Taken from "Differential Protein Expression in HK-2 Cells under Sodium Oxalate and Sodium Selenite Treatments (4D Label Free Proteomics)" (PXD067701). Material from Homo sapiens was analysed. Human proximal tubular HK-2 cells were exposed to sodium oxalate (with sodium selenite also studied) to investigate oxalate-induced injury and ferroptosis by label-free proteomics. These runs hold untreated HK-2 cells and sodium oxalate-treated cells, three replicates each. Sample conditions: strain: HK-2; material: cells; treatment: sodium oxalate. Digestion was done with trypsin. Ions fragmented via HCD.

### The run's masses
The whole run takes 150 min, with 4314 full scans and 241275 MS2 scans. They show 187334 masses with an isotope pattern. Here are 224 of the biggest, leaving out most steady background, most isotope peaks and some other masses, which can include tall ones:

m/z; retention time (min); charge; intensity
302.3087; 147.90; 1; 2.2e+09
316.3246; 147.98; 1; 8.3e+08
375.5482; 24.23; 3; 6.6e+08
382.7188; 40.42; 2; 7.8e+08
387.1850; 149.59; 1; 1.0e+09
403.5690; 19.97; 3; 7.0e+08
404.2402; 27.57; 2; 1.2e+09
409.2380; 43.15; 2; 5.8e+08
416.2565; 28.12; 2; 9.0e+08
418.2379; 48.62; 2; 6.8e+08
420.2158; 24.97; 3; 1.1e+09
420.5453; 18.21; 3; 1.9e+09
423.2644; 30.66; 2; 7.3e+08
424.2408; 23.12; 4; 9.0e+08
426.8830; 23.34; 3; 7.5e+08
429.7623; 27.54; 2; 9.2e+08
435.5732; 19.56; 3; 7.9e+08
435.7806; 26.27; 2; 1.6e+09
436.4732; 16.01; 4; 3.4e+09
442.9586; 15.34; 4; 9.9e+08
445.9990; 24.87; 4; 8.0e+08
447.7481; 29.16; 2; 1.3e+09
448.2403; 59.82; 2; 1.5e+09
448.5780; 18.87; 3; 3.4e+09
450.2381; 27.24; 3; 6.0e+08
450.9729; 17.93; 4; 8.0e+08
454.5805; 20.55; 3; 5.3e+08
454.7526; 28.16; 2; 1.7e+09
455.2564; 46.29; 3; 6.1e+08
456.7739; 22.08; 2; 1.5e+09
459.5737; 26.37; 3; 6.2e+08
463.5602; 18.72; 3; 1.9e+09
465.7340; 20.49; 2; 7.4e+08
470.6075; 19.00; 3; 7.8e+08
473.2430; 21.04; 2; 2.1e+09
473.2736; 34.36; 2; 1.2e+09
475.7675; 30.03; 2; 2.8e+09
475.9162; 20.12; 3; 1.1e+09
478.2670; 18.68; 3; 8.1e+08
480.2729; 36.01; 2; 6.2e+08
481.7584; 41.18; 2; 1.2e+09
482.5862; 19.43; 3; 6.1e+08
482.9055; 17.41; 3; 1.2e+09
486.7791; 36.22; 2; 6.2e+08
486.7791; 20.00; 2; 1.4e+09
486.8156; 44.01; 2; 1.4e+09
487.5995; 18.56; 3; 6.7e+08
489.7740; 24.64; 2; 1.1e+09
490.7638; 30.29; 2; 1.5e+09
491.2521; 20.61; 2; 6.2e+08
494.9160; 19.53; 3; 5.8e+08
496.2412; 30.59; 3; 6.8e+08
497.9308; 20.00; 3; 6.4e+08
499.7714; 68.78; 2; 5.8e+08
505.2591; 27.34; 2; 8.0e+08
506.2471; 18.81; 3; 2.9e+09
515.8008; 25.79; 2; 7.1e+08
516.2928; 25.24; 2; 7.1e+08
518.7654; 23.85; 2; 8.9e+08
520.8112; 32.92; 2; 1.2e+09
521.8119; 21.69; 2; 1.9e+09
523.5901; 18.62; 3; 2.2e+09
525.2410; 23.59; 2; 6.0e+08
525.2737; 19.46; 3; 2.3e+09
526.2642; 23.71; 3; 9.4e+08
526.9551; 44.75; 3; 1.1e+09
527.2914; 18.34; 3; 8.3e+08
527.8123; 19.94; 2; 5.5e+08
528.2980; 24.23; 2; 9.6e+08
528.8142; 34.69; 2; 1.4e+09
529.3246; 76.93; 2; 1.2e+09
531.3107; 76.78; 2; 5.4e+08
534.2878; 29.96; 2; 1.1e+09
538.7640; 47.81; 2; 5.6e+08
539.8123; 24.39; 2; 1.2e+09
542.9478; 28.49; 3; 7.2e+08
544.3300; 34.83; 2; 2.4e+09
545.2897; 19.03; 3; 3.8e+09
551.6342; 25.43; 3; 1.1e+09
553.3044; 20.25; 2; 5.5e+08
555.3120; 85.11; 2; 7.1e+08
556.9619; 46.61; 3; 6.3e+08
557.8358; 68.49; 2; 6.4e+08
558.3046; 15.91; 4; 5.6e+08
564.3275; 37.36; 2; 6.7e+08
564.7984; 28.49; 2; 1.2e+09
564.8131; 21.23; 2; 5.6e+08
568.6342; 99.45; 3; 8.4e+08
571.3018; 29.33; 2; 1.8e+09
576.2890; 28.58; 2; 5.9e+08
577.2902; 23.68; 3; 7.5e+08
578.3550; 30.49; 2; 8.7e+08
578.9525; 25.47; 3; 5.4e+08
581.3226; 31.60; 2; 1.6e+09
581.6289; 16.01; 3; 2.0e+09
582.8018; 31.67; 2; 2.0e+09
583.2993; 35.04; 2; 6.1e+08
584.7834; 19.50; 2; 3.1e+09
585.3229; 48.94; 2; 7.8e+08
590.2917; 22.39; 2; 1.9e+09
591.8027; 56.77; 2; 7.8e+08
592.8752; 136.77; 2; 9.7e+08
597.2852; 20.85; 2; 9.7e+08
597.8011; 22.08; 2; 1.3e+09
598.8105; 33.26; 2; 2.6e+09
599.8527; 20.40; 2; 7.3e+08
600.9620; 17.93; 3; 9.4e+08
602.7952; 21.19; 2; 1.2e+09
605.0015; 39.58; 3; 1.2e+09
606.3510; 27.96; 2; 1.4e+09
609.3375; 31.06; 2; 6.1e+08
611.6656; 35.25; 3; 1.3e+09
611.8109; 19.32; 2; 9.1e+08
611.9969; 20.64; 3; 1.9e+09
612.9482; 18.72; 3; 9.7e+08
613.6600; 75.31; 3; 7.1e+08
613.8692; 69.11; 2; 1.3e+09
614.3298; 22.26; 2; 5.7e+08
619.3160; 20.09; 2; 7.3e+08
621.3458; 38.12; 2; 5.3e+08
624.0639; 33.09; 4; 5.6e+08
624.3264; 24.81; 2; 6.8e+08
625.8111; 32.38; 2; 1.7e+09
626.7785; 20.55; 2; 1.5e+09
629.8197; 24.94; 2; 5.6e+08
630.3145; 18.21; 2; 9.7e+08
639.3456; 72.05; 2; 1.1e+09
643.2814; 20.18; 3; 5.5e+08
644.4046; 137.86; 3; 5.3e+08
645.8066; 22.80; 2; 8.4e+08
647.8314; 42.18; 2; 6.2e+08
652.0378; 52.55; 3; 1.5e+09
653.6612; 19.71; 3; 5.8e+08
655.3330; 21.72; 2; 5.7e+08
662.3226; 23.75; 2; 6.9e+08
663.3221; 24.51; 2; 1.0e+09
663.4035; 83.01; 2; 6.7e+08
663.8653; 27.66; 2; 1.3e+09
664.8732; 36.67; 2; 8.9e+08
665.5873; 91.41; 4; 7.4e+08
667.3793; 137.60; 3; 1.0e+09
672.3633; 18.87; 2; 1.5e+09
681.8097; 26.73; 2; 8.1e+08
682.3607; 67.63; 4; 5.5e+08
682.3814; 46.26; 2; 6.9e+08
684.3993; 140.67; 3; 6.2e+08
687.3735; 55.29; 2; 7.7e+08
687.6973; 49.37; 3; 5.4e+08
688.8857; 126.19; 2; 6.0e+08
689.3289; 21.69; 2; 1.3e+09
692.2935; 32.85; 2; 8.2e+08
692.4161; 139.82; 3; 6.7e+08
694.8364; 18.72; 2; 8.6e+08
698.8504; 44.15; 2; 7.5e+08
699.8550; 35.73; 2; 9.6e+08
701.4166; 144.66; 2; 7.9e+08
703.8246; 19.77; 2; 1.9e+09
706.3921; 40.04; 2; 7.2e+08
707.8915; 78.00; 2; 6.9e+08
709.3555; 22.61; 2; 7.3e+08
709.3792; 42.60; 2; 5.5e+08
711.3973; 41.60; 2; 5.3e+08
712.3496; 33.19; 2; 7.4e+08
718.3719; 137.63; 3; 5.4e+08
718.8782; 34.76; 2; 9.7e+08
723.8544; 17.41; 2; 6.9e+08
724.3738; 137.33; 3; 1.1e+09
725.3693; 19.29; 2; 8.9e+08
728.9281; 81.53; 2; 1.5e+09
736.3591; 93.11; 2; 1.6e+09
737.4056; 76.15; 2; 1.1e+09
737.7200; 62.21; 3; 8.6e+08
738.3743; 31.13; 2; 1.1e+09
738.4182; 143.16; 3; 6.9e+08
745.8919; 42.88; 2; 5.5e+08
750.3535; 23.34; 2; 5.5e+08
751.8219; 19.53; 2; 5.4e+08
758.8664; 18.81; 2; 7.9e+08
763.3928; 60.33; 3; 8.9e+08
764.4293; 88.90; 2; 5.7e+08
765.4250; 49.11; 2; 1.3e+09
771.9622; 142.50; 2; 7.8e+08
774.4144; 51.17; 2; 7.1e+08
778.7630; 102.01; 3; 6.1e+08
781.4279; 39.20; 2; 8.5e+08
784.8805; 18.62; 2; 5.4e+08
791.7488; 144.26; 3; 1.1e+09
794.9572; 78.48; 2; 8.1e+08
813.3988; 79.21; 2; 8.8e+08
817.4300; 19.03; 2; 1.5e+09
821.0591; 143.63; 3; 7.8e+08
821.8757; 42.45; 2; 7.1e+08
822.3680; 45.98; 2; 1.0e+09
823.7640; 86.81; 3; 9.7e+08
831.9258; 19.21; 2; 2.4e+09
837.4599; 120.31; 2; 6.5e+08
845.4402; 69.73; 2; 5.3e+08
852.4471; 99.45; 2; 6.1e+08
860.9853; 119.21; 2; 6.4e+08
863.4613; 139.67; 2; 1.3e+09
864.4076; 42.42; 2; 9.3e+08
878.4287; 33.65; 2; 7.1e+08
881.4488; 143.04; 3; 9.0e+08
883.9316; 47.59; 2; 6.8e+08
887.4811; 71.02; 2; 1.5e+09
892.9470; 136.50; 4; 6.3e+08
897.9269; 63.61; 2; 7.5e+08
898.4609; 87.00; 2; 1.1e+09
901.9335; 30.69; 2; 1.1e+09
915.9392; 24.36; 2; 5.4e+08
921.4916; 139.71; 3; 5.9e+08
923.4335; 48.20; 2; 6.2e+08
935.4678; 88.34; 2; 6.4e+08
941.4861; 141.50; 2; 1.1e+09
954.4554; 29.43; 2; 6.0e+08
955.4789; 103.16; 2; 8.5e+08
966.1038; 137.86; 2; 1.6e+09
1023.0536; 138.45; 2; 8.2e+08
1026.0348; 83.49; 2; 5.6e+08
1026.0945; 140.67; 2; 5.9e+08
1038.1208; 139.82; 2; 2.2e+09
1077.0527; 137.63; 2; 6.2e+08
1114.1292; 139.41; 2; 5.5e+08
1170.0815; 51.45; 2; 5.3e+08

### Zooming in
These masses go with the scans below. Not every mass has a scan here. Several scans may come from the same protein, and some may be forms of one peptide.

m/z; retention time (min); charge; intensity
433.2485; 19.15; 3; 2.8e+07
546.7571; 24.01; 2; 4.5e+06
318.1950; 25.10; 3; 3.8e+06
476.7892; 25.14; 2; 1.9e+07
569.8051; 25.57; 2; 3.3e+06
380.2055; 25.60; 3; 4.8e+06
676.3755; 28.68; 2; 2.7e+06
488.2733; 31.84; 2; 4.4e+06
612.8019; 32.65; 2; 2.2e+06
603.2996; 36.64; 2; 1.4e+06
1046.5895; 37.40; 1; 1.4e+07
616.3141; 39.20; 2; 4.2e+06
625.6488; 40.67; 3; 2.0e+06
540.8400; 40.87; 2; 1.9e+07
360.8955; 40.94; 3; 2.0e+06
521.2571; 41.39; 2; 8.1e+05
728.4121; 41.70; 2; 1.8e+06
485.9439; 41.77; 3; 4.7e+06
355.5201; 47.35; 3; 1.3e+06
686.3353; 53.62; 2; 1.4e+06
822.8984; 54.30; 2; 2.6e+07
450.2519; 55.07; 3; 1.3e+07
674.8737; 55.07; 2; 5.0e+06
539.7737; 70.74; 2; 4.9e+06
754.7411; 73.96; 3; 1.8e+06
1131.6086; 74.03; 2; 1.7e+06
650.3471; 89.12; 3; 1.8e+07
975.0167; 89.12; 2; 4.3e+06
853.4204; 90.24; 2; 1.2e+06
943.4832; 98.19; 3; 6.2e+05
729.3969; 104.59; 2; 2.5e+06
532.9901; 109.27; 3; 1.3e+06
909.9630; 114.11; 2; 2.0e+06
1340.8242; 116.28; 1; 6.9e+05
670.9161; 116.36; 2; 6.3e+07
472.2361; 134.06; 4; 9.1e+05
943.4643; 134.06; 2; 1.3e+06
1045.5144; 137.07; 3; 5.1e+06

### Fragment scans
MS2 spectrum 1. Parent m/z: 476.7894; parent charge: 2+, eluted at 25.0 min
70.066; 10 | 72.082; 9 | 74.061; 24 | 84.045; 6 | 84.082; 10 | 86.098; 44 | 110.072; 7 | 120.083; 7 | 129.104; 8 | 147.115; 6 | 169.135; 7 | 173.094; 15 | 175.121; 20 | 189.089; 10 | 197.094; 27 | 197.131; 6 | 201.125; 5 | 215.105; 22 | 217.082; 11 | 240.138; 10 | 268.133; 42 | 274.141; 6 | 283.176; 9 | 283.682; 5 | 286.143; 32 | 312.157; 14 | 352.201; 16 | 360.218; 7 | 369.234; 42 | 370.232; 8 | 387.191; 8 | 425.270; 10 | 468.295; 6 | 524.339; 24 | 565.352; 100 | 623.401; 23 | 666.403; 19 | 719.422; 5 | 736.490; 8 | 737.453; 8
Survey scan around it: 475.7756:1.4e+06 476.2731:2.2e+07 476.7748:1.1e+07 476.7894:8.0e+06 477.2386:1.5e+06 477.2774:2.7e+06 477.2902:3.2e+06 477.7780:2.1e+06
Hits:
  DTLVVLHR 99%
Identified fragments:
175.121  y1
425.270  y3
524.339  y4
623.401  y5
736.490  y6
217.082  b2
312.157  b3-H2O
189.089  a2
72.082  V immonium
74.061  T immonium
86.098  L/I immonium
110.072  H immonium

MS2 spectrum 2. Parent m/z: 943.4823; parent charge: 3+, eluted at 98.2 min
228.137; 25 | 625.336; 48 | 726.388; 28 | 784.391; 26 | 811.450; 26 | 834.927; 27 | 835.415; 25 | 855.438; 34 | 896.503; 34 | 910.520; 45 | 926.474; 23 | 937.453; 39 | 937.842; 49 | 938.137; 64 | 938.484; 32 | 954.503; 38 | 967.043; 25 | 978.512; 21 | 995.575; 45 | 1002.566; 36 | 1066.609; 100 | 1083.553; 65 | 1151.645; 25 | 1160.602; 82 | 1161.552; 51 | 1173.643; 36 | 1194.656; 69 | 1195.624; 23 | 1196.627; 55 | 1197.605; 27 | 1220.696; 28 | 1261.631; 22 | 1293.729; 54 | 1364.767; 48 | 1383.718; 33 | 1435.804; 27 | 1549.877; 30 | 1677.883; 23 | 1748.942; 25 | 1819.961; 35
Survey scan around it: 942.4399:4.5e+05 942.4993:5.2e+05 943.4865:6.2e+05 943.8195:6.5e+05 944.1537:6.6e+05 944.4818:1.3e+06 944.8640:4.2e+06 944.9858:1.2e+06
Hits:
  RVPSIDVLC(cam)NEFHTPHDAAFFLSR 60%
Identified fragments:
811.450  y7
926.474  y8
1160.602  y10
1261.631  y11
784.391  b13++
834.927  b14++
937.453  precursor-H2O+++

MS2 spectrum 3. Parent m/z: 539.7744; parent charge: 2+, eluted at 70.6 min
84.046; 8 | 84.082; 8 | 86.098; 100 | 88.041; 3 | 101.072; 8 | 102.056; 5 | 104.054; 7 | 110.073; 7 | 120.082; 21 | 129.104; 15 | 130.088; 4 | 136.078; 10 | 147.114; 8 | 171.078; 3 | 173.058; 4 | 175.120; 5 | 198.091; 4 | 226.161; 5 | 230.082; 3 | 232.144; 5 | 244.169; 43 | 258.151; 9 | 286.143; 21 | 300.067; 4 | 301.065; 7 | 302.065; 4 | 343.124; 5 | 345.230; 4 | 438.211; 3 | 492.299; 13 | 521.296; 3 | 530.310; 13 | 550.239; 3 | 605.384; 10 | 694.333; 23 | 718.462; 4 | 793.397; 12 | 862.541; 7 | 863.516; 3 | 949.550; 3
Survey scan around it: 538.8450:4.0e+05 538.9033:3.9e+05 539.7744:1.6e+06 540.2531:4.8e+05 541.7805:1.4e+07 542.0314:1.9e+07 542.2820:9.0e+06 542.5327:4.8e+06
Hits:
  DGLVGMFDPK 99%
Identified fragments:
147.114  y1
244.169  y2
694.333  y6
793.397  y7
173.058  b2
286.143  b3
129.104  y1-H2O
130.088  y1-NH3
88.041  a1
258.151  a3
84.082  K-NH3 immonium
86.098  L/I immonium
104.054  M immonium
120.082  F immonium

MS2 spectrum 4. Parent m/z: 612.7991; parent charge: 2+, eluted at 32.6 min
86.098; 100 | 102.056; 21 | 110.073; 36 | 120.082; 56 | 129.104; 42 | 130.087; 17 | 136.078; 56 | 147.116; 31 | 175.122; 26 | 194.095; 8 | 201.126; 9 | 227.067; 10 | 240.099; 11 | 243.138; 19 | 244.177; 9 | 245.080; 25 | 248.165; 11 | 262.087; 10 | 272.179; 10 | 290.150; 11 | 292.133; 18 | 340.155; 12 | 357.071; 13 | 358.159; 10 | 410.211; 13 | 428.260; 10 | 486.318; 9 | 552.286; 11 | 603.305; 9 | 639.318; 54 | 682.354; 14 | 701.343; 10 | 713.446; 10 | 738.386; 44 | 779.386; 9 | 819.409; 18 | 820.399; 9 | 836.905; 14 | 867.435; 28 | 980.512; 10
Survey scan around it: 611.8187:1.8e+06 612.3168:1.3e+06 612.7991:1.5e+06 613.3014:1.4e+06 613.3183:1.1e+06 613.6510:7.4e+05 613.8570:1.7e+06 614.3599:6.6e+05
Hits:
  EDLEVSTFER 99%
Identified fragments:
175.122  y1
552.286  y4
639.318  y5
738.386  y6
867.435  y7
980.512  y8
245.080  b2
227.067  b2-H2O
340.155  b3-H2O
102.056  a1
243.138  int LE
86.098  L/I immonium
120.082  F immonium

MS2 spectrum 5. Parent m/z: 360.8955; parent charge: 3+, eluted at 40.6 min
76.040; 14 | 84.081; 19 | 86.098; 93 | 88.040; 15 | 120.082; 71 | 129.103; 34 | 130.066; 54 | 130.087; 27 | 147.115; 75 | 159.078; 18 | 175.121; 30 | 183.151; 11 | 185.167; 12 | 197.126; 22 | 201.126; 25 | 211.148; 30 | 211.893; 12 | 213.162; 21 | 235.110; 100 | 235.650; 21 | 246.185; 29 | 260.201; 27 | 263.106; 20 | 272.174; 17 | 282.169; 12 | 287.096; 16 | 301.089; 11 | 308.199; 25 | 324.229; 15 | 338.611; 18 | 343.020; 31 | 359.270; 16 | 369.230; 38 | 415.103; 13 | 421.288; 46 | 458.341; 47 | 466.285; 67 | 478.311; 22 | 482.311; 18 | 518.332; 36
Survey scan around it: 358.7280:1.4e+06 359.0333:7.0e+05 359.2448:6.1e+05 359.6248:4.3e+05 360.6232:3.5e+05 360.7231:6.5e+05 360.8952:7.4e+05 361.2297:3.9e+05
Hits:
  LPLPPPPPPR 99%
Identified fragments:
175.121  y1
272.174  y2
369.230  y3
466.285  y4
282.169  y5++
211.148  b2
324.229  b3
421.288  b4
518.332  b5
183.151  a2
308.199  int PLP
86.098  L/I immonium

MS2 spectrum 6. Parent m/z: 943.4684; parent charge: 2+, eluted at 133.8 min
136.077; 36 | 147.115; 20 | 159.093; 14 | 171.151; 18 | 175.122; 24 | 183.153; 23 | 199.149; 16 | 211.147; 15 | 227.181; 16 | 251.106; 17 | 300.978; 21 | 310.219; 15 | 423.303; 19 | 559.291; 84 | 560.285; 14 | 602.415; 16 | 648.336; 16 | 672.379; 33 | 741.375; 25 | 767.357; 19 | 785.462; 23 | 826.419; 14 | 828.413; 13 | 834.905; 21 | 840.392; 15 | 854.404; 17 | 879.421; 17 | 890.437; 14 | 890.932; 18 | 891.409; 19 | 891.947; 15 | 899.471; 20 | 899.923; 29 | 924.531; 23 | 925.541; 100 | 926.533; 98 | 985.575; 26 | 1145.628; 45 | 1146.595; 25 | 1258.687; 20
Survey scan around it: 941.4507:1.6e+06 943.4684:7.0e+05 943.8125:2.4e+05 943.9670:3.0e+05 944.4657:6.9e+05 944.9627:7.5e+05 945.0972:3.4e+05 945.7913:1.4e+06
Hits:
  DYEGYLC(cam)SLLLPAESR 90%
Identified fragments:
175.122  y1
559.291  y5
672.379  y6
785.462  y7
985.575  y9
1145.628  y10
1258.687  y11
251.106  a2
136.077  Y immonium

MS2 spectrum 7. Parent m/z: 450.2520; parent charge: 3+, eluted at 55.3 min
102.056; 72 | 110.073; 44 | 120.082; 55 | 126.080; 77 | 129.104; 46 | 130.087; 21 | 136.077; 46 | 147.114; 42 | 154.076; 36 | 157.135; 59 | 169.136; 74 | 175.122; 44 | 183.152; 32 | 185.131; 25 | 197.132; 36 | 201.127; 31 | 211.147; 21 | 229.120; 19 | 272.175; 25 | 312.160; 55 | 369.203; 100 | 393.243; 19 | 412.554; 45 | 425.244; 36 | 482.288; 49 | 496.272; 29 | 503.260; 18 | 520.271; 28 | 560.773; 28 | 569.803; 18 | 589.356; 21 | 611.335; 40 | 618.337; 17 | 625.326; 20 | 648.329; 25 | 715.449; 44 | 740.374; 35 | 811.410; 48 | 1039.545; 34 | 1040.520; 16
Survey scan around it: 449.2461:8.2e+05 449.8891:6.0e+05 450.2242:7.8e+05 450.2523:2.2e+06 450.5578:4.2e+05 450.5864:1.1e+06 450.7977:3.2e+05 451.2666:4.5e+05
Hits:
  LPVDLAEELGHR 99%
Identified fragments:
175.122  y1
369.203  y3
482.288  y4
611.335  y5
740.374  y6
811.410  y7
1039.545  y9
520.271  y9++
569.803  y10++
618.337  y11++
412.554  y11+++
211.147  b2
425.244  b4
183.152  a2
312.160  int PVD
625.326  int PVDLAE
102.056  E immonium
110.073  H immonium

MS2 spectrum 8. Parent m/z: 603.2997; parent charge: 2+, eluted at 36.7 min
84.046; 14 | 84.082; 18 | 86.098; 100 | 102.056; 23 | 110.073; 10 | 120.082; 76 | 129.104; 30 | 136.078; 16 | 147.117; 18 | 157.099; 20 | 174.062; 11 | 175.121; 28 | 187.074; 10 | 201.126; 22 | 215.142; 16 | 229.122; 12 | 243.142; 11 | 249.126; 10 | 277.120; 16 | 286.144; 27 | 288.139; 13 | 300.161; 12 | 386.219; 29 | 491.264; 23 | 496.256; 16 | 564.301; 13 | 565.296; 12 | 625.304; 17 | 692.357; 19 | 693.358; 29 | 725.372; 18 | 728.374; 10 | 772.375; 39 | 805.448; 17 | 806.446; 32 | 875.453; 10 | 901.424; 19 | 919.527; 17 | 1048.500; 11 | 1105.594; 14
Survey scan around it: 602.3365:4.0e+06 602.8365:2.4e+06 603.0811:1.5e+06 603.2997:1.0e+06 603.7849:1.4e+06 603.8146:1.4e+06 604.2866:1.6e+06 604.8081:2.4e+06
Hits:
  IGC(cam)FNLDPNR 55%
Identified fragments:
175.121  y1
386.219  y3
728.374  y6
875.453  y7
86.098  L/I immonium
120.082  F immonium

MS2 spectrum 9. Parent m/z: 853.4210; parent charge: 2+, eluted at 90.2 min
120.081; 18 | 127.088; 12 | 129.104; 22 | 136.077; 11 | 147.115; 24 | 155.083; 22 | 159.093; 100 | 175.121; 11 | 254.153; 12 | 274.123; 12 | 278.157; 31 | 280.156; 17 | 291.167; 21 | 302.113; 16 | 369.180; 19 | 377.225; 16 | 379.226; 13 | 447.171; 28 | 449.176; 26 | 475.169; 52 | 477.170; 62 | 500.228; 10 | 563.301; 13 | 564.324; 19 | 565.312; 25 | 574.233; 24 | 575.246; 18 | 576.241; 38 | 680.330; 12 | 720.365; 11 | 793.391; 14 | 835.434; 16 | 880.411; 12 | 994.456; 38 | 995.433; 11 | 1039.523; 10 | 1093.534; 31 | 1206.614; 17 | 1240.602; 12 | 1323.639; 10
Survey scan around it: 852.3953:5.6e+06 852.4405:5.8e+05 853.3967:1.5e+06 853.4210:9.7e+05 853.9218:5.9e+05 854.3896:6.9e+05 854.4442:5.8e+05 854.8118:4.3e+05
Hits:
  GPVDMLVNC(cam)AGMAVSGK 99%
Identified fragments:
147.115  y1
291.167  y3
880.411  y9
994.456  y10
1093.534  y11
1206.614  y12
155.083  b2
254.153  b3
369.180  b4
500.228  b5
129.104  y1-H2O
127.088  a2

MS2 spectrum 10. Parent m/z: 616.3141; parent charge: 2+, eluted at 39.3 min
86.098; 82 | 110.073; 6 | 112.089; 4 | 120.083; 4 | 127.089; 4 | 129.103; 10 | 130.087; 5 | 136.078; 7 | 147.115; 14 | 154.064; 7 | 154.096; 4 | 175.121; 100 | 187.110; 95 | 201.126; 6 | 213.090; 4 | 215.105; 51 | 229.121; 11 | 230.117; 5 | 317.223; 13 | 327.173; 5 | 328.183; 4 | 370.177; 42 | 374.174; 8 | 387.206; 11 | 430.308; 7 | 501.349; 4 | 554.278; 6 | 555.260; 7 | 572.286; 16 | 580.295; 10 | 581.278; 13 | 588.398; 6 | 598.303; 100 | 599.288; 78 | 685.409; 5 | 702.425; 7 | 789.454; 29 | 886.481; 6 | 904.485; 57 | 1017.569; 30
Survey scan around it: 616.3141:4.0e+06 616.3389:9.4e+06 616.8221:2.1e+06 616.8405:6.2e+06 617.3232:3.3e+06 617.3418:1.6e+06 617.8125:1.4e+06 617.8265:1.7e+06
Hits: no peptide assigned

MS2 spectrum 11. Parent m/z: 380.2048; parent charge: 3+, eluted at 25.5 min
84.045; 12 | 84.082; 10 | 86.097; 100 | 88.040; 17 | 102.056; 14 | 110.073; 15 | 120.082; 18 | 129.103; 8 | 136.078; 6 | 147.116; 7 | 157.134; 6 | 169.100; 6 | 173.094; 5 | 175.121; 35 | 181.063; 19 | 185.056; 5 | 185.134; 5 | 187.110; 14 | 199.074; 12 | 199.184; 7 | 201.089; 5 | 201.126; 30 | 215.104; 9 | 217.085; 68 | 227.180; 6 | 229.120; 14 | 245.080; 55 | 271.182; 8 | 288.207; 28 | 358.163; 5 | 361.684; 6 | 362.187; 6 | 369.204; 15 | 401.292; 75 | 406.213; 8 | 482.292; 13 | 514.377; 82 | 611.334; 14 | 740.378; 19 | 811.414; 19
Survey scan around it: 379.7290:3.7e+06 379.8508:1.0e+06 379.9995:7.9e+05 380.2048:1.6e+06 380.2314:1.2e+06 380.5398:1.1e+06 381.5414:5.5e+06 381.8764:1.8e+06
Compared with scan 7, this peptide measures about 210.14 Da lighter. Shared peaks include that scan's y1, y3, y4, y5, y6 and y7. Shifted by that mass: scan 7's b4 to 215.104 (b2 here).
Hits:
  VDLAEELGHR 99%
Identified fragments:
175.121  y1
369.204  y3
482.292  y4
611.334  y5
740.378  y6
811.414  y7
406.213  y7++
215.104  b2
361.684  y6-H2O++
187.110  a2
84.045  E-H2O immonium
86.097  L/I immonium
88.040  D immonium
102.056  E immonium
110.073  H immonium

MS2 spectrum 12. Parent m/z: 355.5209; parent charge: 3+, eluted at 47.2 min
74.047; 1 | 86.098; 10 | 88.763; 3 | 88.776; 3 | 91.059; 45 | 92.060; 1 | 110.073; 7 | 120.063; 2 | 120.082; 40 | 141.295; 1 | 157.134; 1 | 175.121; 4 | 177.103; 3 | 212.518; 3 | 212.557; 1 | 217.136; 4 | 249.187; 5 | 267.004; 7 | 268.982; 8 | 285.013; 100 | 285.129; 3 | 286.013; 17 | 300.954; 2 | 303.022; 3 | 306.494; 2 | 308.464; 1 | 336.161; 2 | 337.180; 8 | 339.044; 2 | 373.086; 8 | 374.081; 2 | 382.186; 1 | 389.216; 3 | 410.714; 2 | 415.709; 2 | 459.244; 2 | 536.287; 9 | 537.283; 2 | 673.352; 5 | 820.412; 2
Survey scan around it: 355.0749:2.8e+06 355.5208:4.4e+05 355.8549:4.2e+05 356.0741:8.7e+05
Hits:
  FPFHFVDR 85%
Identified fragments:
175.121  y1
389.216  y3
536.287  y4
673.352  y5
337.180  y5++
820.412  y6
410.714  y6++
459.244  y7++
306.494  y7+++
217.136  a2
110.073  H immonium
120.082  F immonium

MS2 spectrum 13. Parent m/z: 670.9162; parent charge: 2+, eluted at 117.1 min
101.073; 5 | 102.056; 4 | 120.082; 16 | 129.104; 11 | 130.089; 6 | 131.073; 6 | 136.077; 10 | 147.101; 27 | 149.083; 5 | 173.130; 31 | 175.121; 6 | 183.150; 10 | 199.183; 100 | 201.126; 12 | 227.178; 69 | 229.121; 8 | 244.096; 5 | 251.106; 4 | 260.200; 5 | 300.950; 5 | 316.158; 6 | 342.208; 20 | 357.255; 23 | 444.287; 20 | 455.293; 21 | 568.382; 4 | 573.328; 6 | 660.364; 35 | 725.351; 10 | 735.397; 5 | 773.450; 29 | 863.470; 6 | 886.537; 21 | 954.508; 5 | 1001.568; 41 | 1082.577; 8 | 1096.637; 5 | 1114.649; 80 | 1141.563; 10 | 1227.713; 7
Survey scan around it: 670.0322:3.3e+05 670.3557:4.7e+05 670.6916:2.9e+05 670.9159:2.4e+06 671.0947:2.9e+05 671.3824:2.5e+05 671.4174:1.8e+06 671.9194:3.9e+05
Hits:
  IILDLISESPIK 99%
Identified fragments:
260.200  y2
357.255  y3
444.287  y4
573.328  y5
660.364  y6
773.450  y7
886.537  y8
1001.568  y9
1114.649  y10
227.178  b2
455.293  b4
568.382  b5
129.104  y1-H2O
130.089  y1-NH3
1096.637  y10-H2O
199.183  a2
173.130  int IS-CO
201.126  int IS
229.121  int LD
342.208  int ILD
102.056  E immonium

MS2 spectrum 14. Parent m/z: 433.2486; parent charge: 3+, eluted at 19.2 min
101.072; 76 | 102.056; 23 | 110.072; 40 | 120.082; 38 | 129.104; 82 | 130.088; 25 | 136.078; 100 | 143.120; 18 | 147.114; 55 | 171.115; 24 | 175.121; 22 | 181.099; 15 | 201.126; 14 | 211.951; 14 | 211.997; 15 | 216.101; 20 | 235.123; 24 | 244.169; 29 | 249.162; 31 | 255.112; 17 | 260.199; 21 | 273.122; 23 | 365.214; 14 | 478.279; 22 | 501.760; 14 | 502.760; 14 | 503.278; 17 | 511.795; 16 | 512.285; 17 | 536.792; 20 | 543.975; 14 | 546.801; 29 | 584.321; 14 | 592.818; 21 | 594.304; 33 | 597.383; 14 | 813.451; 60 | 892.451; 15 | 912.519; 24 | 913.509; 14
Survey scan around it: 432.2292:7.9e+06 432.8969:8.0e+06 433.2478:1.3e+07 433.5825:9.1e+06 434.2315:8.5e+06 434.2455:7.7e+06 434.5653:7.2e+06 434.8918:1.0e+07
Hits:
  IGSQVSEHSIIK 99%
Identified fragments:
147.114  y1
260.199  y2
597.383  y5
813.451  y7
912.519  y8
592.818  y11++
171.115  b2
129.104  y1-H2O
130.088  y1-NH3
511.795  y9-H2O++
512.285  y9-NH3++
584.321  y11-NH3++
143.120  a2
255.112  int GSQ-H2O
273.122  int GSQ
101.072  Q immonium
102.056  E immonium
110.072  H immonium

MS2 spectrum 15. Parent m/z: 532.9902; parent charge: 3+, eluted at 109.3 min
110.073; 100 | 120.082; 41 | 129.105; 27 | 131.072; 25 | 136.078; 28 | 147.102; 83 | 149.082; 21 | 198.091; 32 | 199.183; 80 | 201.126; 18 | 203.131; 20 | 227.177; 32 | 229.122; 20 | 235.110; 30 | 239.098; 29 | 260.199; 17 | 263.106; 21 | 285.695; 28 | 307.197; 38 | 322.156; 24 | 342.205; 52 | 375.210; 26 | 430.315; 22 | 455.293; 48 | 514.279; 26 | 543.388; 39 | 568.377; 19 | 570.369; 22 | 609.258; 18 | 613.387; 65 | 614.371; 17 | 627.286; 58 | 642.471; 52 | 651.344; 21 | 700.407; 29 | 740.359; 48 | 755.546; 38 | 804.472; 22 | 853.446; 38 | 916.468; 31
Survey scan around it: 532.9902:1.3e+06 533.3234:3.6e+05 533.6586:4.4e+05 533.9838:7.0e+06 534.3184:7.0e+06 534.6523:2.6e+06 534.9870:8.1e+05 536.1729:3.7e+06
Hits:
  IILDLISESPIK(carb)GR 40%
Identified fragments:
613.387  y5
307.197  y5++
700.407  y6
227.177  b2
455.293  b4
568.377  b5
342.205  y6-NH3++
199.183  a2

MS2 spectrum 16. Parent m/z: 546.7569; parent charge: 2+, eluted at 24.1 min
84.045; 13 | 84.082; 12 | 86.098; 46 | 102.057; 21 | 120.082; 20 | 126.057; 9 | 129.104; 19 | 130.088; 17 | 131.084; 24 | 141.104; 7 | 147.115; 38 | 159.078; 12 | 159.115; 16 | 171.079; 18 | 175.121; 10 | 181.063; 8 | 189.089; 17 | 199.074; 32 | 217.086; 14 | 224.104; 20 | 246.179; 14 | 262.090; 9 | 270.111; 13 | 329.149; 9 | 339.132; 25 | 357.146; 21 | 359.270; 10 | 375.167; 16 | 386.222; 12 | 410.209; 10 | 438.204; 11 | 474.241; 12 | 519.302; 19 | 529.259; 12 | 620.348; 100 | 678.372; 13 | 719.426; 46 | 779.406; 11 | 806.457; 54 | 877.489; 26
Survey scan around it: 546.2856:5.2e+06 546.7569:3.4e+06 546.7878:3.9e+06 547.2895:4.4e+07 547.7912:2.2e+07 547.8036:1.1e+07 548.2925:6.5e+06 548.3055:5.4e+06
Hits: none found

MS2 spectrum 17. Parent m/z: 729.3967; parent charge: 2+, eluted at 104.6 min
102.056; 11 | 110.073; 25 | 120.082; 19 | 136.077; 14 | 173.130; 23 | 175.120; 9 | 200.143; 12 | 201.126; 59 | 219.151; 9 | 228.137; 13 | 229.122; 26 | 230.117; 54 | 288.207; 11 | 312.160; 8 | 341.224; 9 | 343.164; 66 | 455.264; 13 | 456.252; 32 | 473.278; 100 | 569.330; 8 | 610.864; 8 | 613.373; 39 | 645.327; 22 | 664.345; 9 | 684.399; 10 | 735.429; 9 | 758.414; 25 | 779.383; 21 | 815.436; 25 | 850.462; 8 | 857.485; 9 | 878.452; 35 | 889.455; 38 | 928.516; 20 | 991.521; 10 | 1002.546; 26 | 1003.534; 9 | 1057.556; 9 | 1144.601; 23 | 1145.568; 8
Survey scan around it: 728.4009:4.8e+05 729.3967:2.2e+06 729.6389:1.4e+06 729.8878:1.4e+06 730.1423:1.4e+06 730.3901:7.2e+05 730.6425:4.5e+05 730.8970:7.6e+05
Hits:
  DINLLMLGDPGTAK 99%
Identified fragments:
473.278  y5
645.327  y7
758.414  y8
889.455  y9
1002.546  y10
229.122  b2
343.164  b3
456.252  b4
569.330  b5
200.143  y2-H2O
455.264  y5-H2O
201.126  a2
228.137  int IN
230.117  int GTA
341.224  int INL

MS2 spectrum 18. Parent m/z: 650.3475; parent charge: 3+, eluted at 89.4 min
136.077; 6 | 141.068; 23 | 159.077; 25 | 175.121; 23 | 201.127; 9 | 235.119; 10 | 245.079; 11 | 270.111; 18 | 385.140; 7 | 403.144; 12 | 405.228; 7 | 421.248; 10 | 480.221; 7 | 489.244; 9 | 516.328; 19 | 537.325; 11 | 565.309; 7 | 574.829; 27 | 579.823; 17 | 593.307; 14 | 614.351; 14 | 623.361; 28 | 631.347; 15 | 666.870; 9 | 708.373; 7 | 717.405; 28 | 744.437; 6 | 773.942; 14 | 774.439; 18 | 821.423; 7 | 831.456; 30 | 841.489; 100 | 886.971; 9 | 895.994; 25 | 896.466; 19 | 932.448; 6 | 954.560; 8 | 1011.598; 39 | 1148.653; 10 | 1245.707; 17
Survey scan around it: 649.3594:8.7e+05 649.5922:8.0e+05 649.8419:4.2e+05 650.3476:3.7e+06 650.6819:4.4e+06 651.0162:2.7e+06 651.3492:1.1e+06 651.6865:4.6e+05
Hits:
  GTEDITSPHGIPLDLLDR 99%
Identified fragments:
175.121  y1
516.328  y4
631.347  y5
744.437  y6
841.489  y7
421.248  y7++
954.560  y8
1011.598  y9
1148.653  y10
574.829  y10++
1245.707  y11
623.361  y11++
666.870  y12++
717.405  y13++
773.942  y14++
831.456  y15++
895.994  y16++
159.077  b2
403.144  b4
614.351  y11-H2O++
886.971  y16-H2O++
141.068  b2-H2O
270.111  b3-H2O
385.140  b4-H2O
821.423  b16-H2O++
235.119  int PH
245.079  int ED
405.228  int PHGI
774.439  y14++ isotope

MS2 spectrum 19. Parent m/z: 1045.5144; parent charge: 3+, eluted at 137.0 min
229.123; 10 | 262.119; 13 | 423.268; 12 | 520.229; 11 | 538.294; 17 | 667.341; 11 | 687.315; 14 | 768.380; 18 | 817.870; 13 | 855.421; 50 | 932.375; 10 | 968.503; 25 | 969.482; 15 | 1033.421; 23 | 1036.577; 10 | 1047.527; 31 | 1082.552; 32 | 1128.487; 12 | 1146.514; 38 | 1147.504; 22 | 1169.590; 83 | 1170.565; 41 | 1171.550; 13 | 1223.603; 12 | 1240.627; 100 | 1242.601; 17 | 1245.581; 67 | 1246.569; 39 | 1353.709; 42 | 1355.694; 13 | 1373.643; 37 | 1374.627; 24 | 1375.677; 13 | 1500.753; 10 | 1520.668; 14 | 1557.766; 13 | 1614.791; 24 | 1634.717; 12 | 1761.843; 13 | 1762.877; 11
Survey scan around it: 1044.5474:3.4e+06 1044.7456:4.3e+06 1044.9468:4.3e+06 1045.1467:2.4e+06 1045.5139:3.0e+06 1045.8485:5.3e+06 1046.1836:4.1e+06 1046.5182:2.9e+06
Hits:
  LYDQC(cam)HDTLVQFGGFLASNLSTEDYIK 99%
Identified fragments:
423.268  y3
538.294  y4
667.341  y5
768.380  y6
855.421  y7
968.503  y8
1082.552  y9
1169.590  y10
1240.627  y11
1353.709  y12
1500.753  y13
1557.766  y14
1614.791  y15
1761.843  y16
932.375  b7
1033.421  b8
1146.514  b9
1245.581  b10
1373.643  b11
687.315  b11++
1520.668  b12
1634.717  b14
817.870  b14++
1223.603  y11-NH3
1128.487  b9-H2O

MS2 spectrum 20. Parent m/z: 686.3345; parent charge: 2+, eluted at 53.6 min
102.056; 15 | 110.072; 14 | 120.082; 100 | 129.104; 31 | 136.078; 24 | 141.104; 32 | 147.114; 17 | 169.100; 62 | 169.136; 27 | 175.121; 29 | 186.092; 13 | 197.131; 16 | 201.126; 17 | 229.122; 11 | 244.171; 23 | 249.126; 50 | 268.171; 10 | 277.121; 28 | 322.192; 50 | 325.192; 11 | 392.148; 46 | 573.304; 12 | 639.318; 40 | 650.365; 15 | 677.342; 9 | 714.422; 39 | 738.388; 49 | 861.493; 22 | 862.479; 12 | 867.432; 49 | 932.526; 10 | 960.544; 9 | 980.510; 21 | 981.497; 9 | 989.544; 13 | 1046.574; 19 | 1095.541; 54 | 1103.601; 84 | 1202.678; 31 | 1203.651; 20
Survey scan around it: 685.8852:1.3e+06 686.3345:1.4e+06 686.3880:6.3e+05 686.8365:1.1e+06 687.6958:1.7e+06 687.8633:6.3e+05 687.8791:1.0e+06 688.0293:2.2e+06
Against scan 4, this peptide measures about 147.07 Da heavier. Shared peaks include that scan's y1, y5, y6, y7 and y8. Moved by the same mass: that scan's b2 to 392.148 (b3 here).
Hits:
  FEDLEVSTFER 99%
Identified fragments:
175.121  y1
639.318  y5
738.388  y6
867.432  y7
980.510  y8
1095.541  y9
277.121  b2
392.148  b3
249.126  a2
201.126  int DL-CO
229.122  int DL
102.056  E immonium
120.082  F immonium

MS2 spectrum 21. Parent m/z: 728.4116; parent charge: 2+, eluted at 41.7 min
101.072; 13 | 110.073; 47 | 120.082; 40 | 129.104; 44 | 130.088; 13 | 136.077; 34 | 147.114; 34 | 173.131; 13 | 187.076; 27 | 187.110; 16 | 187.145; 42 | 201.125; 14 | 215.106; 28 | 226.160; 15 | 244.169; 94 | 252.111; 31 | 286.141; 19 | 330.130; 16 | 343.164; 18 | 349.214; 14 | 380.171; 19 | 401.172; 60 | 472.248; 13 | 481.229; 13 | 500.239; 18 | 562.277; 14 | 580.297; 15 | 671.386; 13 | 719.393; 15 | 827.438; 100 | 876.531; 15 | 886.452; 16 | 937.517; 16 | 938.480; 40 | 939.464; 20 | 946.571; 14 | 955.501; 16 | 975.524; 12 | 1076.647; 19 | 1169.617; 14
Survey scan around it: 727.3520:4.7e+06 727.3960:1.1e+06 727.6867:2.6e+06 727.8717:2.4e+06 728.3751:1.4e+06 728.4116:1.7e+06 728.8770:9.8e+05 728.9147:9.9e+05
Hits:
  GGHQTVLFSATLPK 90%
Identified fragments:
147.114  y1
244.169  y2
876.531  y8
1076.647  y10
671.386  y12++
252.111  b3
380.171  b4
580.297  b6
129.104  y1-H2O
130.088  y1-NH3
562.277  b6-H2O
101.072  Q immonium
110.073  H immonium
120.082  F immonium

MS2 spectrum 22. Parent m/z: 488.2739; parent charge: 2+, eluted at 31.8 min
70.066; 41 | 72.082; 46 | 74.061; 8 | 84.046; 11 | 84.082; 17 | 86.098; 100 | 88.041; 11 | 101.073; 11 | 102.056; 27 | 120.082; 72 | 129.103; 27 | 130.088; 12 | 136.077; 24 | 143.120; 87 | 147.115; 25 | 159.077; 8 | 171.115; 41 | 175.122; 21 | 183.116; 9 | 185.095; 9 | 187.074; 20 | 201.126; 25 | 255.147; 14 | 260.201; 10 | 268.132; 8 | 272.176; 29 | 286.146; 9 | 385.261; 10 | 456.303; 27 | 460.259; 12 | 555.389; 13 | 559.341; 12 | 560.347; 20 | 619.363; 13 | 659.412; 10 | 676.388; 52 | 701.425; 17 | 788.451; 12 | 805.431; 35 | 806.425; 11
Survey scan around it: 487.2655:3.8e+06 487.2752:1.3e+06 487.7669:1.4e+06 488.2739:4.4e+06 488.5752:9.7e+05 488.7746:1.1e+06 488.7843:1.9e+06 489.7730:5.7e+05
Hits:
  GLEGYALPR 99%
Identified fragments:
175.122  y1
272.176  y2
385.261  y3
456.303  y4
619.363  y5
676.388  y6
805.431  y7
171.115  b2
255.147  y2-NH3
143.120  a2
159.077  int EG-CO
187.074  int EG
70.066  P immonium
84.046  E-H2O immonium
86.098  L/I immonium
102.056  E immonium
136.077  Y immonium

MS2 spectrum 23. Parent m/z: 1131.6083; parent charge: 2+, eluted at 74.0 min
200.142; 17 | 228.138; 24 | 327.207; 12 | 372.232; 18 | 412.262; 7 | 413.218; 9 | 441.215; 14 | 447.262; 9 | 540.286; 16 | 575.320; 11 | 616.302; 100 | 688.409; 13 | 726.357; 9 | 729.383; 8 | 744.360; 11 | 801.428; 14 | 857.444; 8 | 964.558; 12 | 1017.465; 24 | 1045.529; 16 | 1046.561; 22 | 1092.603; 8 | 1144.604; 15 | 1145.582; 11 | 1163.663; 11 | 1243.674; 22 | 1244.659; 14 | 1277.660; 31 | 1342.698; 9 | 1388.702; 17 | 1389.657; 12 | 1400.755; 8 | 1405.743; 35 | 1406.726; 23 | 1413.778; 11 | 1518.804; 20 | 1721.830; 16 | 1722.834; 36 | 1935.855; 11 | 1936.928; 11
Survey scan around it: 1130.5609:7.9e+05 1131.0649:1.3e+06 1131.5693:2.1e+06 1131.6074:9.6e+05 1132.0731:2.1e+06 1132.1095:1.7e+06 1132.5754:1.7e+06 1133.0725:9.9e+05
Hits:
  ITGTQDQIQNAQYLLQNSVK 99%
Identified fragments:
447.262  y4
575.320  y5
688.409  y6
964.558  y8
1092.603  y9
1163.663  y10
1405.743  y12
1518.804  y13
616.302  b6
744.360  b7
857.444  b8
1388.702  y12-NH3
726.357  b7-H2O

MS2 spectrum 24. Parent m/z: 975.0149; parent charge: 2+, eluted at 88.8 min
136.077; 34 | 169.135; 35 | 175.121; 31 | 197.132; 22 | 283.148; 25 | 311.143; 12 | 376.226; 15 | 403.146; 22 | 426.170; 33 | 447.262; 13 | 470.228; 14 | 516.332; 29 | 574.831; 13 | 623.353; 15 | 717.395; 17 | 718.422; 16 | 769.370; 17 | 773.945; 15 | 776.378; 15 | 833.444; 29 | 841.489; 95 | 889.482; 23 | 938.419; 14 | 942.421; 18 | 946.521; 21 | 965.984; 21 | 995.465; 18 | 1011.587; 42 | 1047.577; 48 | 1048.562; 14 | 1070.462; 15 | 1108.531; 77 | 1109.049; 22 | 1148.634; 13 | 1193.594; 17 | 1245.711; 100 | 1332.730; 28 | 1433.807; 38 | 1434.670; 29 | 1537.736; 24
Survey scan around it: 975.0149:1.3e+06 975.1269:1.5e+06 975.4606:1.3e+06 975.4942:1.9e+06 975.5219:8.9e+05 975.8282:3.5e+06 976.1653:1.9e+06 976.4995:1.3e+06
The same neutral mass as scan 18, in a different charge state. The peaks in common include scan 18's y7, y9, y10, y10++, y11, y11++, y13++ and y14++.
Hits:
  GTEDITSPHGIPLDLLDR 90%
Identified fragments:
175.121  y1
841.489  y7
1011.587  y9
1148.634  y10
574.831  y10++
1245.711  y11
623.353  y11++
1332.730  y12
717.395  y13++
773.945  y14++
403.146  b4
938.419  b9
1108.531  b11
965.984  precursor-H2O++
Apparently also in the isolation window: YFDLGLPNRDQTDDQVTIDSALATQK [z=3] - b3 426.170, y8 833.444, y9 946.521, y10 1047.577

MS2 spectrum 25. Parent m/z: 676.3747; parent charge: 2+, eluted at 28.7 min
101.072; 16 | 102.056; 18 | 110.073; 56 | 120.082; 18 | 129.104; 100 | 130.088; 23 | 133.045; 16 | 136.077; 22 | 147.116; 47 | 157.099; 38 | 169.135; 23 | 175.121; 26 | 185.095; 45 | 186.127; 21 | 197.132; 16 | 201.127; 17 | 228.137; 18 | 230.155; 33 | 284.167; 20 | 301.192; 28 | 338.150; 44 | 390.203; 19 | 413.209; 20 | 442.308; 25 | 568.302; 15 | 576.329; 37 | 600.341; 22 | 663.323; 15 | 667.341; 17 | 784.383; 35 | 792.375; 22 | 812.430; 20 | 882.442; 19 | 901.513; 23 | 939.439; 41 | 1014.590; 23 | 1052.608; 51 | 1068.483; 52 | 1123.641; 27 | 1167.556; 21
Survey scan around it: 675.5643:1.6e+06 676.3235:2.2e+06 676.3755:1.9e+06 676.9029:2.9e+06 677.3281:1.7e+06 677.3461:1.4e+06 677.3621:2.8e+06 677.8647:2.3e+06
Hits:
  AEHLQLLEEAAK 80%
Identified fragments:
147.116  y1
901.513  y8
1014.590  y9
576.329  y10++
338.150  b3
129.104  y1-H2O
130.088  y1-NH3
201.127  y2-NH3
101.072  Q immonium
102.056  E immonium
110.073  H immonium

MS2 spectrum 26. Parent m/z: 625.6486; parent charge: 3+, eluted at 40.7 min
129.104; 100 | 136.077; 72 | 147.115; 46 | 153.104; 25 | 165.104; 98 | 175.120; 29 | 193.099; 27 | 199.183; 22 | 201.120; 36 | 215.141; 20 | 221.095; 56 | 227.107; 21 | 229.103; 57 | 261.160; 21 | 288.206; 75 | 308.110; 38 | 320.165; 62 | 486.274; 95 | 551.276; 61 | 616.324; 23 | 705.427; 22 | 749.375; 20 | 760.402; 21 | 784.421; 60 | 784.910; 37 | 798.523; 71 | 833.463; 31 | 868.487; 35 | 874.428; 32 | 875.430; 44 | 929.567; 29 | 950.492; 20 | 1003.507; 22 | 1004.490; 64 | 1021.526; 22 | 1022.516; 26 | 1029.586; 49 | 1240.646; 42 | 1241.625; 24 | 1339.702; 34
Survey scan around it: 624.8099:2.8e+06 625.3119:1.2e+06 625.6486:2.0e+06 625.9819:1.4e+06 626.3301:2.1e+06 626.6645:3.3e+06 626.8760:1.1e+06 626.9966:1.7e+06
Hits:
  FC(cam)PMVGSEVYSTEIKK 90%
Identified fragments:
147.115  y1
705.427  y6
868.487  y7
1240.646  y11
1339.702  y12
784.421  y14++
308.110  b2
129.104  y1-H2O
136.077  Y immonium

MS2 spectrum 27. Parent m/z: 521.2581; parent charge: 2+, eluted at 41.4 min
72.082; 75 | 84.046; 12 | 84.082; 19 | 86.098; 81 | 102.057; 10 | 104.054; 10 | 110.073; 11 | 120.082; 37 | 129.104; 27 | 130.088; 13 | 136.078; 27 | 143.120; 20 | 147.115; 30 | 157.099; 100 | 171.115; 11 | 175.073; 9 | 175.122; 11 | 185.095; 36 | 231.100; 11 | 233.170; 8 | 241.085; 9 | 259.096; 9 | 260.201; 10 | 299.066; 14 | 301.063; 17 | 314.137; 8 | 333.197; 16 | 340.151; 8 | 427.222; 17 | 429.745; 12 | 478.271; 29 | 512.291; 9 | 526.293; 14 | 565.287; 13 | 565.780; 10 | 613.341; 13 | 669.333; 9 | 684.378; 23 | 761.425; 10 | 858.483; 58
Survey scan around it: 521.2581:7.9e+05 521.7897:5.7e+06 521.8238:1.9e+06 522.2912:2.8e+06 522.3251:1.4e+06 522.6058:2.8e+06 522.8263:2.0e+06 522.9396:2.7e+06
Hits:
  DSGLMYDLK 50%
Identified fragments:
147.115  y1
260.201  y2
669.333  y5
129.104  y1-H2O
130.088  y1-NH3
175.073  a2
84.082  K-NH3 immonium
86.098  L/I immonium
104.054  M immonium
136.078  Y immonium

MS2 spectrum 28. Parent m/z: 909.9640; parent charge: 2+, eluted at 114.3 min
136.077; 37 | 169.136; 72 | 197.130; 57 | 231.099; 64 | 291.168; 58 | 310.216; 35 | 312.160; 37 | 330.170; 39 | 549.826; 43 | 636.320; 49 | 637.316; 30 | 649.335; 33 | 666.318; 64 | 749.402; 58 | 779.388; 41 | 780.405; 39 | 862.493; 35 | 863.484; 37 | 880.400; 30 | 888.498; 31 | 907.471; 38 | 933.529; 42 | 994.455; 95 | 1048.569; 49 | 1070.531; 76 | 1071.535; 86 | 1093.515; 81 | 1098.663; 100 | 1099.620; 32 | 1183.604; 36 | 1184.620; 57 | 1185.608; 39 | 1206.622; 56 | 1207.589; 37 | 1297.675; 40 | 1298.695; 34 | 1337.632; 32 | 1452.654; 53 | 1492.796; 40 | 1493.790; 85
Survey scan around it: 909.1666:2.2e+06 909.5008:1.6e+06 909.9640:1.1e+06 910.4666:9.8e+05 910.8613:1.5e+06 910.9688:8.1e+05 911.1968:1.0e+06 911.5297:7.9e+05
Against scan 9, the neutral mass is about 113.09 Da heavier. Recurring here: scan 9's y3, y9, y10 and y11.
Hits:
  LGPVDMLVNC(cam)AGMAVSGK 90%
Identified fragments:
291.168  y3
649.335  y7
880.400  y9
994.455  y10
1093.515  y11
1337.632  y13
1452.654  y14

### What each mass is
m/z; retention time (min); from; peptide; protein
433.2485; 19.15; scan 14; IGSQVSEHSIIK; MCM5
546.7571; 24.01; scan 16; unlabelled; -
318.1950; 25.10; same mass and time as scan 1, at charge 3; DTLVVLHR; CDKN2A (or a close relative)
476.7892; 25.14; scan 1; DTLVVLHR; CDKN2A (or a close relative)
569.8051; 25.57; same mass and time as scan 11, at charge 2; VDLAEELGHR; CDKN2A
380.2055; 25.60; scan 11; VDLAEELGHR; CDKN2A
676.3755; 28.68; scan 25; AEHLQLLEEAAK (uncertain); MCM5, if the peptide is right
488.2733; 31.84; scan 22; GLEGYALPR; MCM5
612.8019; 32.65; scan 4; EDLEVSTFER; KDSR
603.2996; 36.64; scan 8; IGC(cam)FNLDPNR (uncertain); THOC2, if the peptide is right
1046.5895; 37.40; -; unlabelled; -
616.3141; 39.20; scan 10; unlabelled; -
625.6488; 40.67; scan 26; FC(cam)PMVGSEVYSTEIKK; RUVBL1
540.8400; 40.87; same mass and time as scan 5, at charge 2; LPLPPPPPPR; HNRNPK
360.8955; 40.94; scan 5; LPLPPPPPPR; HNRNPK
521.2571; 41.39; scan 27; DSGLMYDLK (uncertain); HARS2, if the peptide is right
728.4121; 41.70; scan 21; GGHQTVLFSATLPK; DDX54
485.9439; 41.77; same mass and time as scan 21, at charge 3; GGHQTVLFSATLPK; DDX54
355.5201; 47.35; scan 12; FPFHFVDR; MRPS9
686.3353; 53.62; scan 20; FEDLEVSTFER; KDSR
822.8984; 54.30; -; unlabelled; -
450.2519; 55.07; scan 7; LPVDLAEELGHR; CDKN2A
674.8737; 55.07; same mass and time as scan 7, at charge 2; LPVDLAEELGHR; CDKN2A
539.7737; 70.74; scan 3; DGLVGMFDPK; HARS2 (or a close relative)
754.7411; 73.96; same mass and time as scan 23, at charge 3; ITGTQDQIQNAQYLLQNSVK; HNRNPK
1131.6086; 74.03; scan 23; ITGTQDQIQNAQYLLQNSVK; HNRNPK
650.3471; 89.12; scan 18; GTEDITSPHGIPLDLLDR; RUVBL1
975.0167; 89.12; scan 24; GTEDITSPHGIPLDLLDR; RUVBL1
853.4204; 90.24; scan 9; GPVDMLVNC(cam)AGMAVSGK; KDSR
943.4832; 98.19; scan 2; RVPSIDVLC(cam)NEFHTPHDAAFFLSR (uncertain); THOC2, if the peptide is right
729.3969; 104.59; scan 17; DINLLMLGDPGTAK; MCM5
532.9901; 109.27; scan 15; IILDLISESPIK(carb)GR (only a guess); HNRNPK, if the peptide is right
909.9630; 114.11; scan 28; LGPVDMLVNC(cam)AGMAVSGK; KDSR
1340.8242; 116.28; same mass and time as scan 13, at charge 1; IILDLISESPIK; HNRNPK
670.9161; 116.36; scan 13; IILDLISESPIK; HNRNPK
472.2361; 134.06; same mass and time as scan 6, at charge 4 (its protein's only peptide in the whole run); DYEGYLC(cam)SLLLPAESR; NDUFAF6 (rests on one peptide)
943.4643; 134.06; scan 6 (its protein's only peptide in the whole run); DYEGYLC(cam)SLLLPAESR; NDUFAF6 (rests on one peptide)
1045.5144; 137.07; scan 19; LYDQC(cam)HDTLVQFGGFLASNLSTEDYIK; THOC2

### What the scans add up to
- Scans 1, 7 and 11: 3 peptides of Cyclin-dependent kinase inhibitor 2A (CDKN2A, P42771). These scans cover residues 92-99 and 113-124 of its 156 residues. 1 of the peptides could also come from a close relative.
- Scans 4, 9, 20 and 28: 4 peptides of 3-ketodihydrosphingosine reductase (KDSR, Q06136). These scans cover residues 112-140 of its 332 residues.
- Scans 5, 13 and 23: 3 peptides of Heterogeneous nuclear ribonucleoprotein K (HNRNPK, P61978). These scans cover residues 208-219, 307-316 and 437-456 of its 463 residues. Scan 15 may belong here too.
- Scans 14, 17 and 22: 3 peptides of DNA replication licensing factor MCM5 (MCM5, P33992). These scans cover residues 187-195, 374-387 and 685-696 of its 734 residues. Scan 25 may belong here too.
- Scans 18, 24 and 26: 2 peptides of RuvB-like 1 (RUVBL1, Q9Y265). These scans cover residues 93-108 and 340-357 of its 456 residues.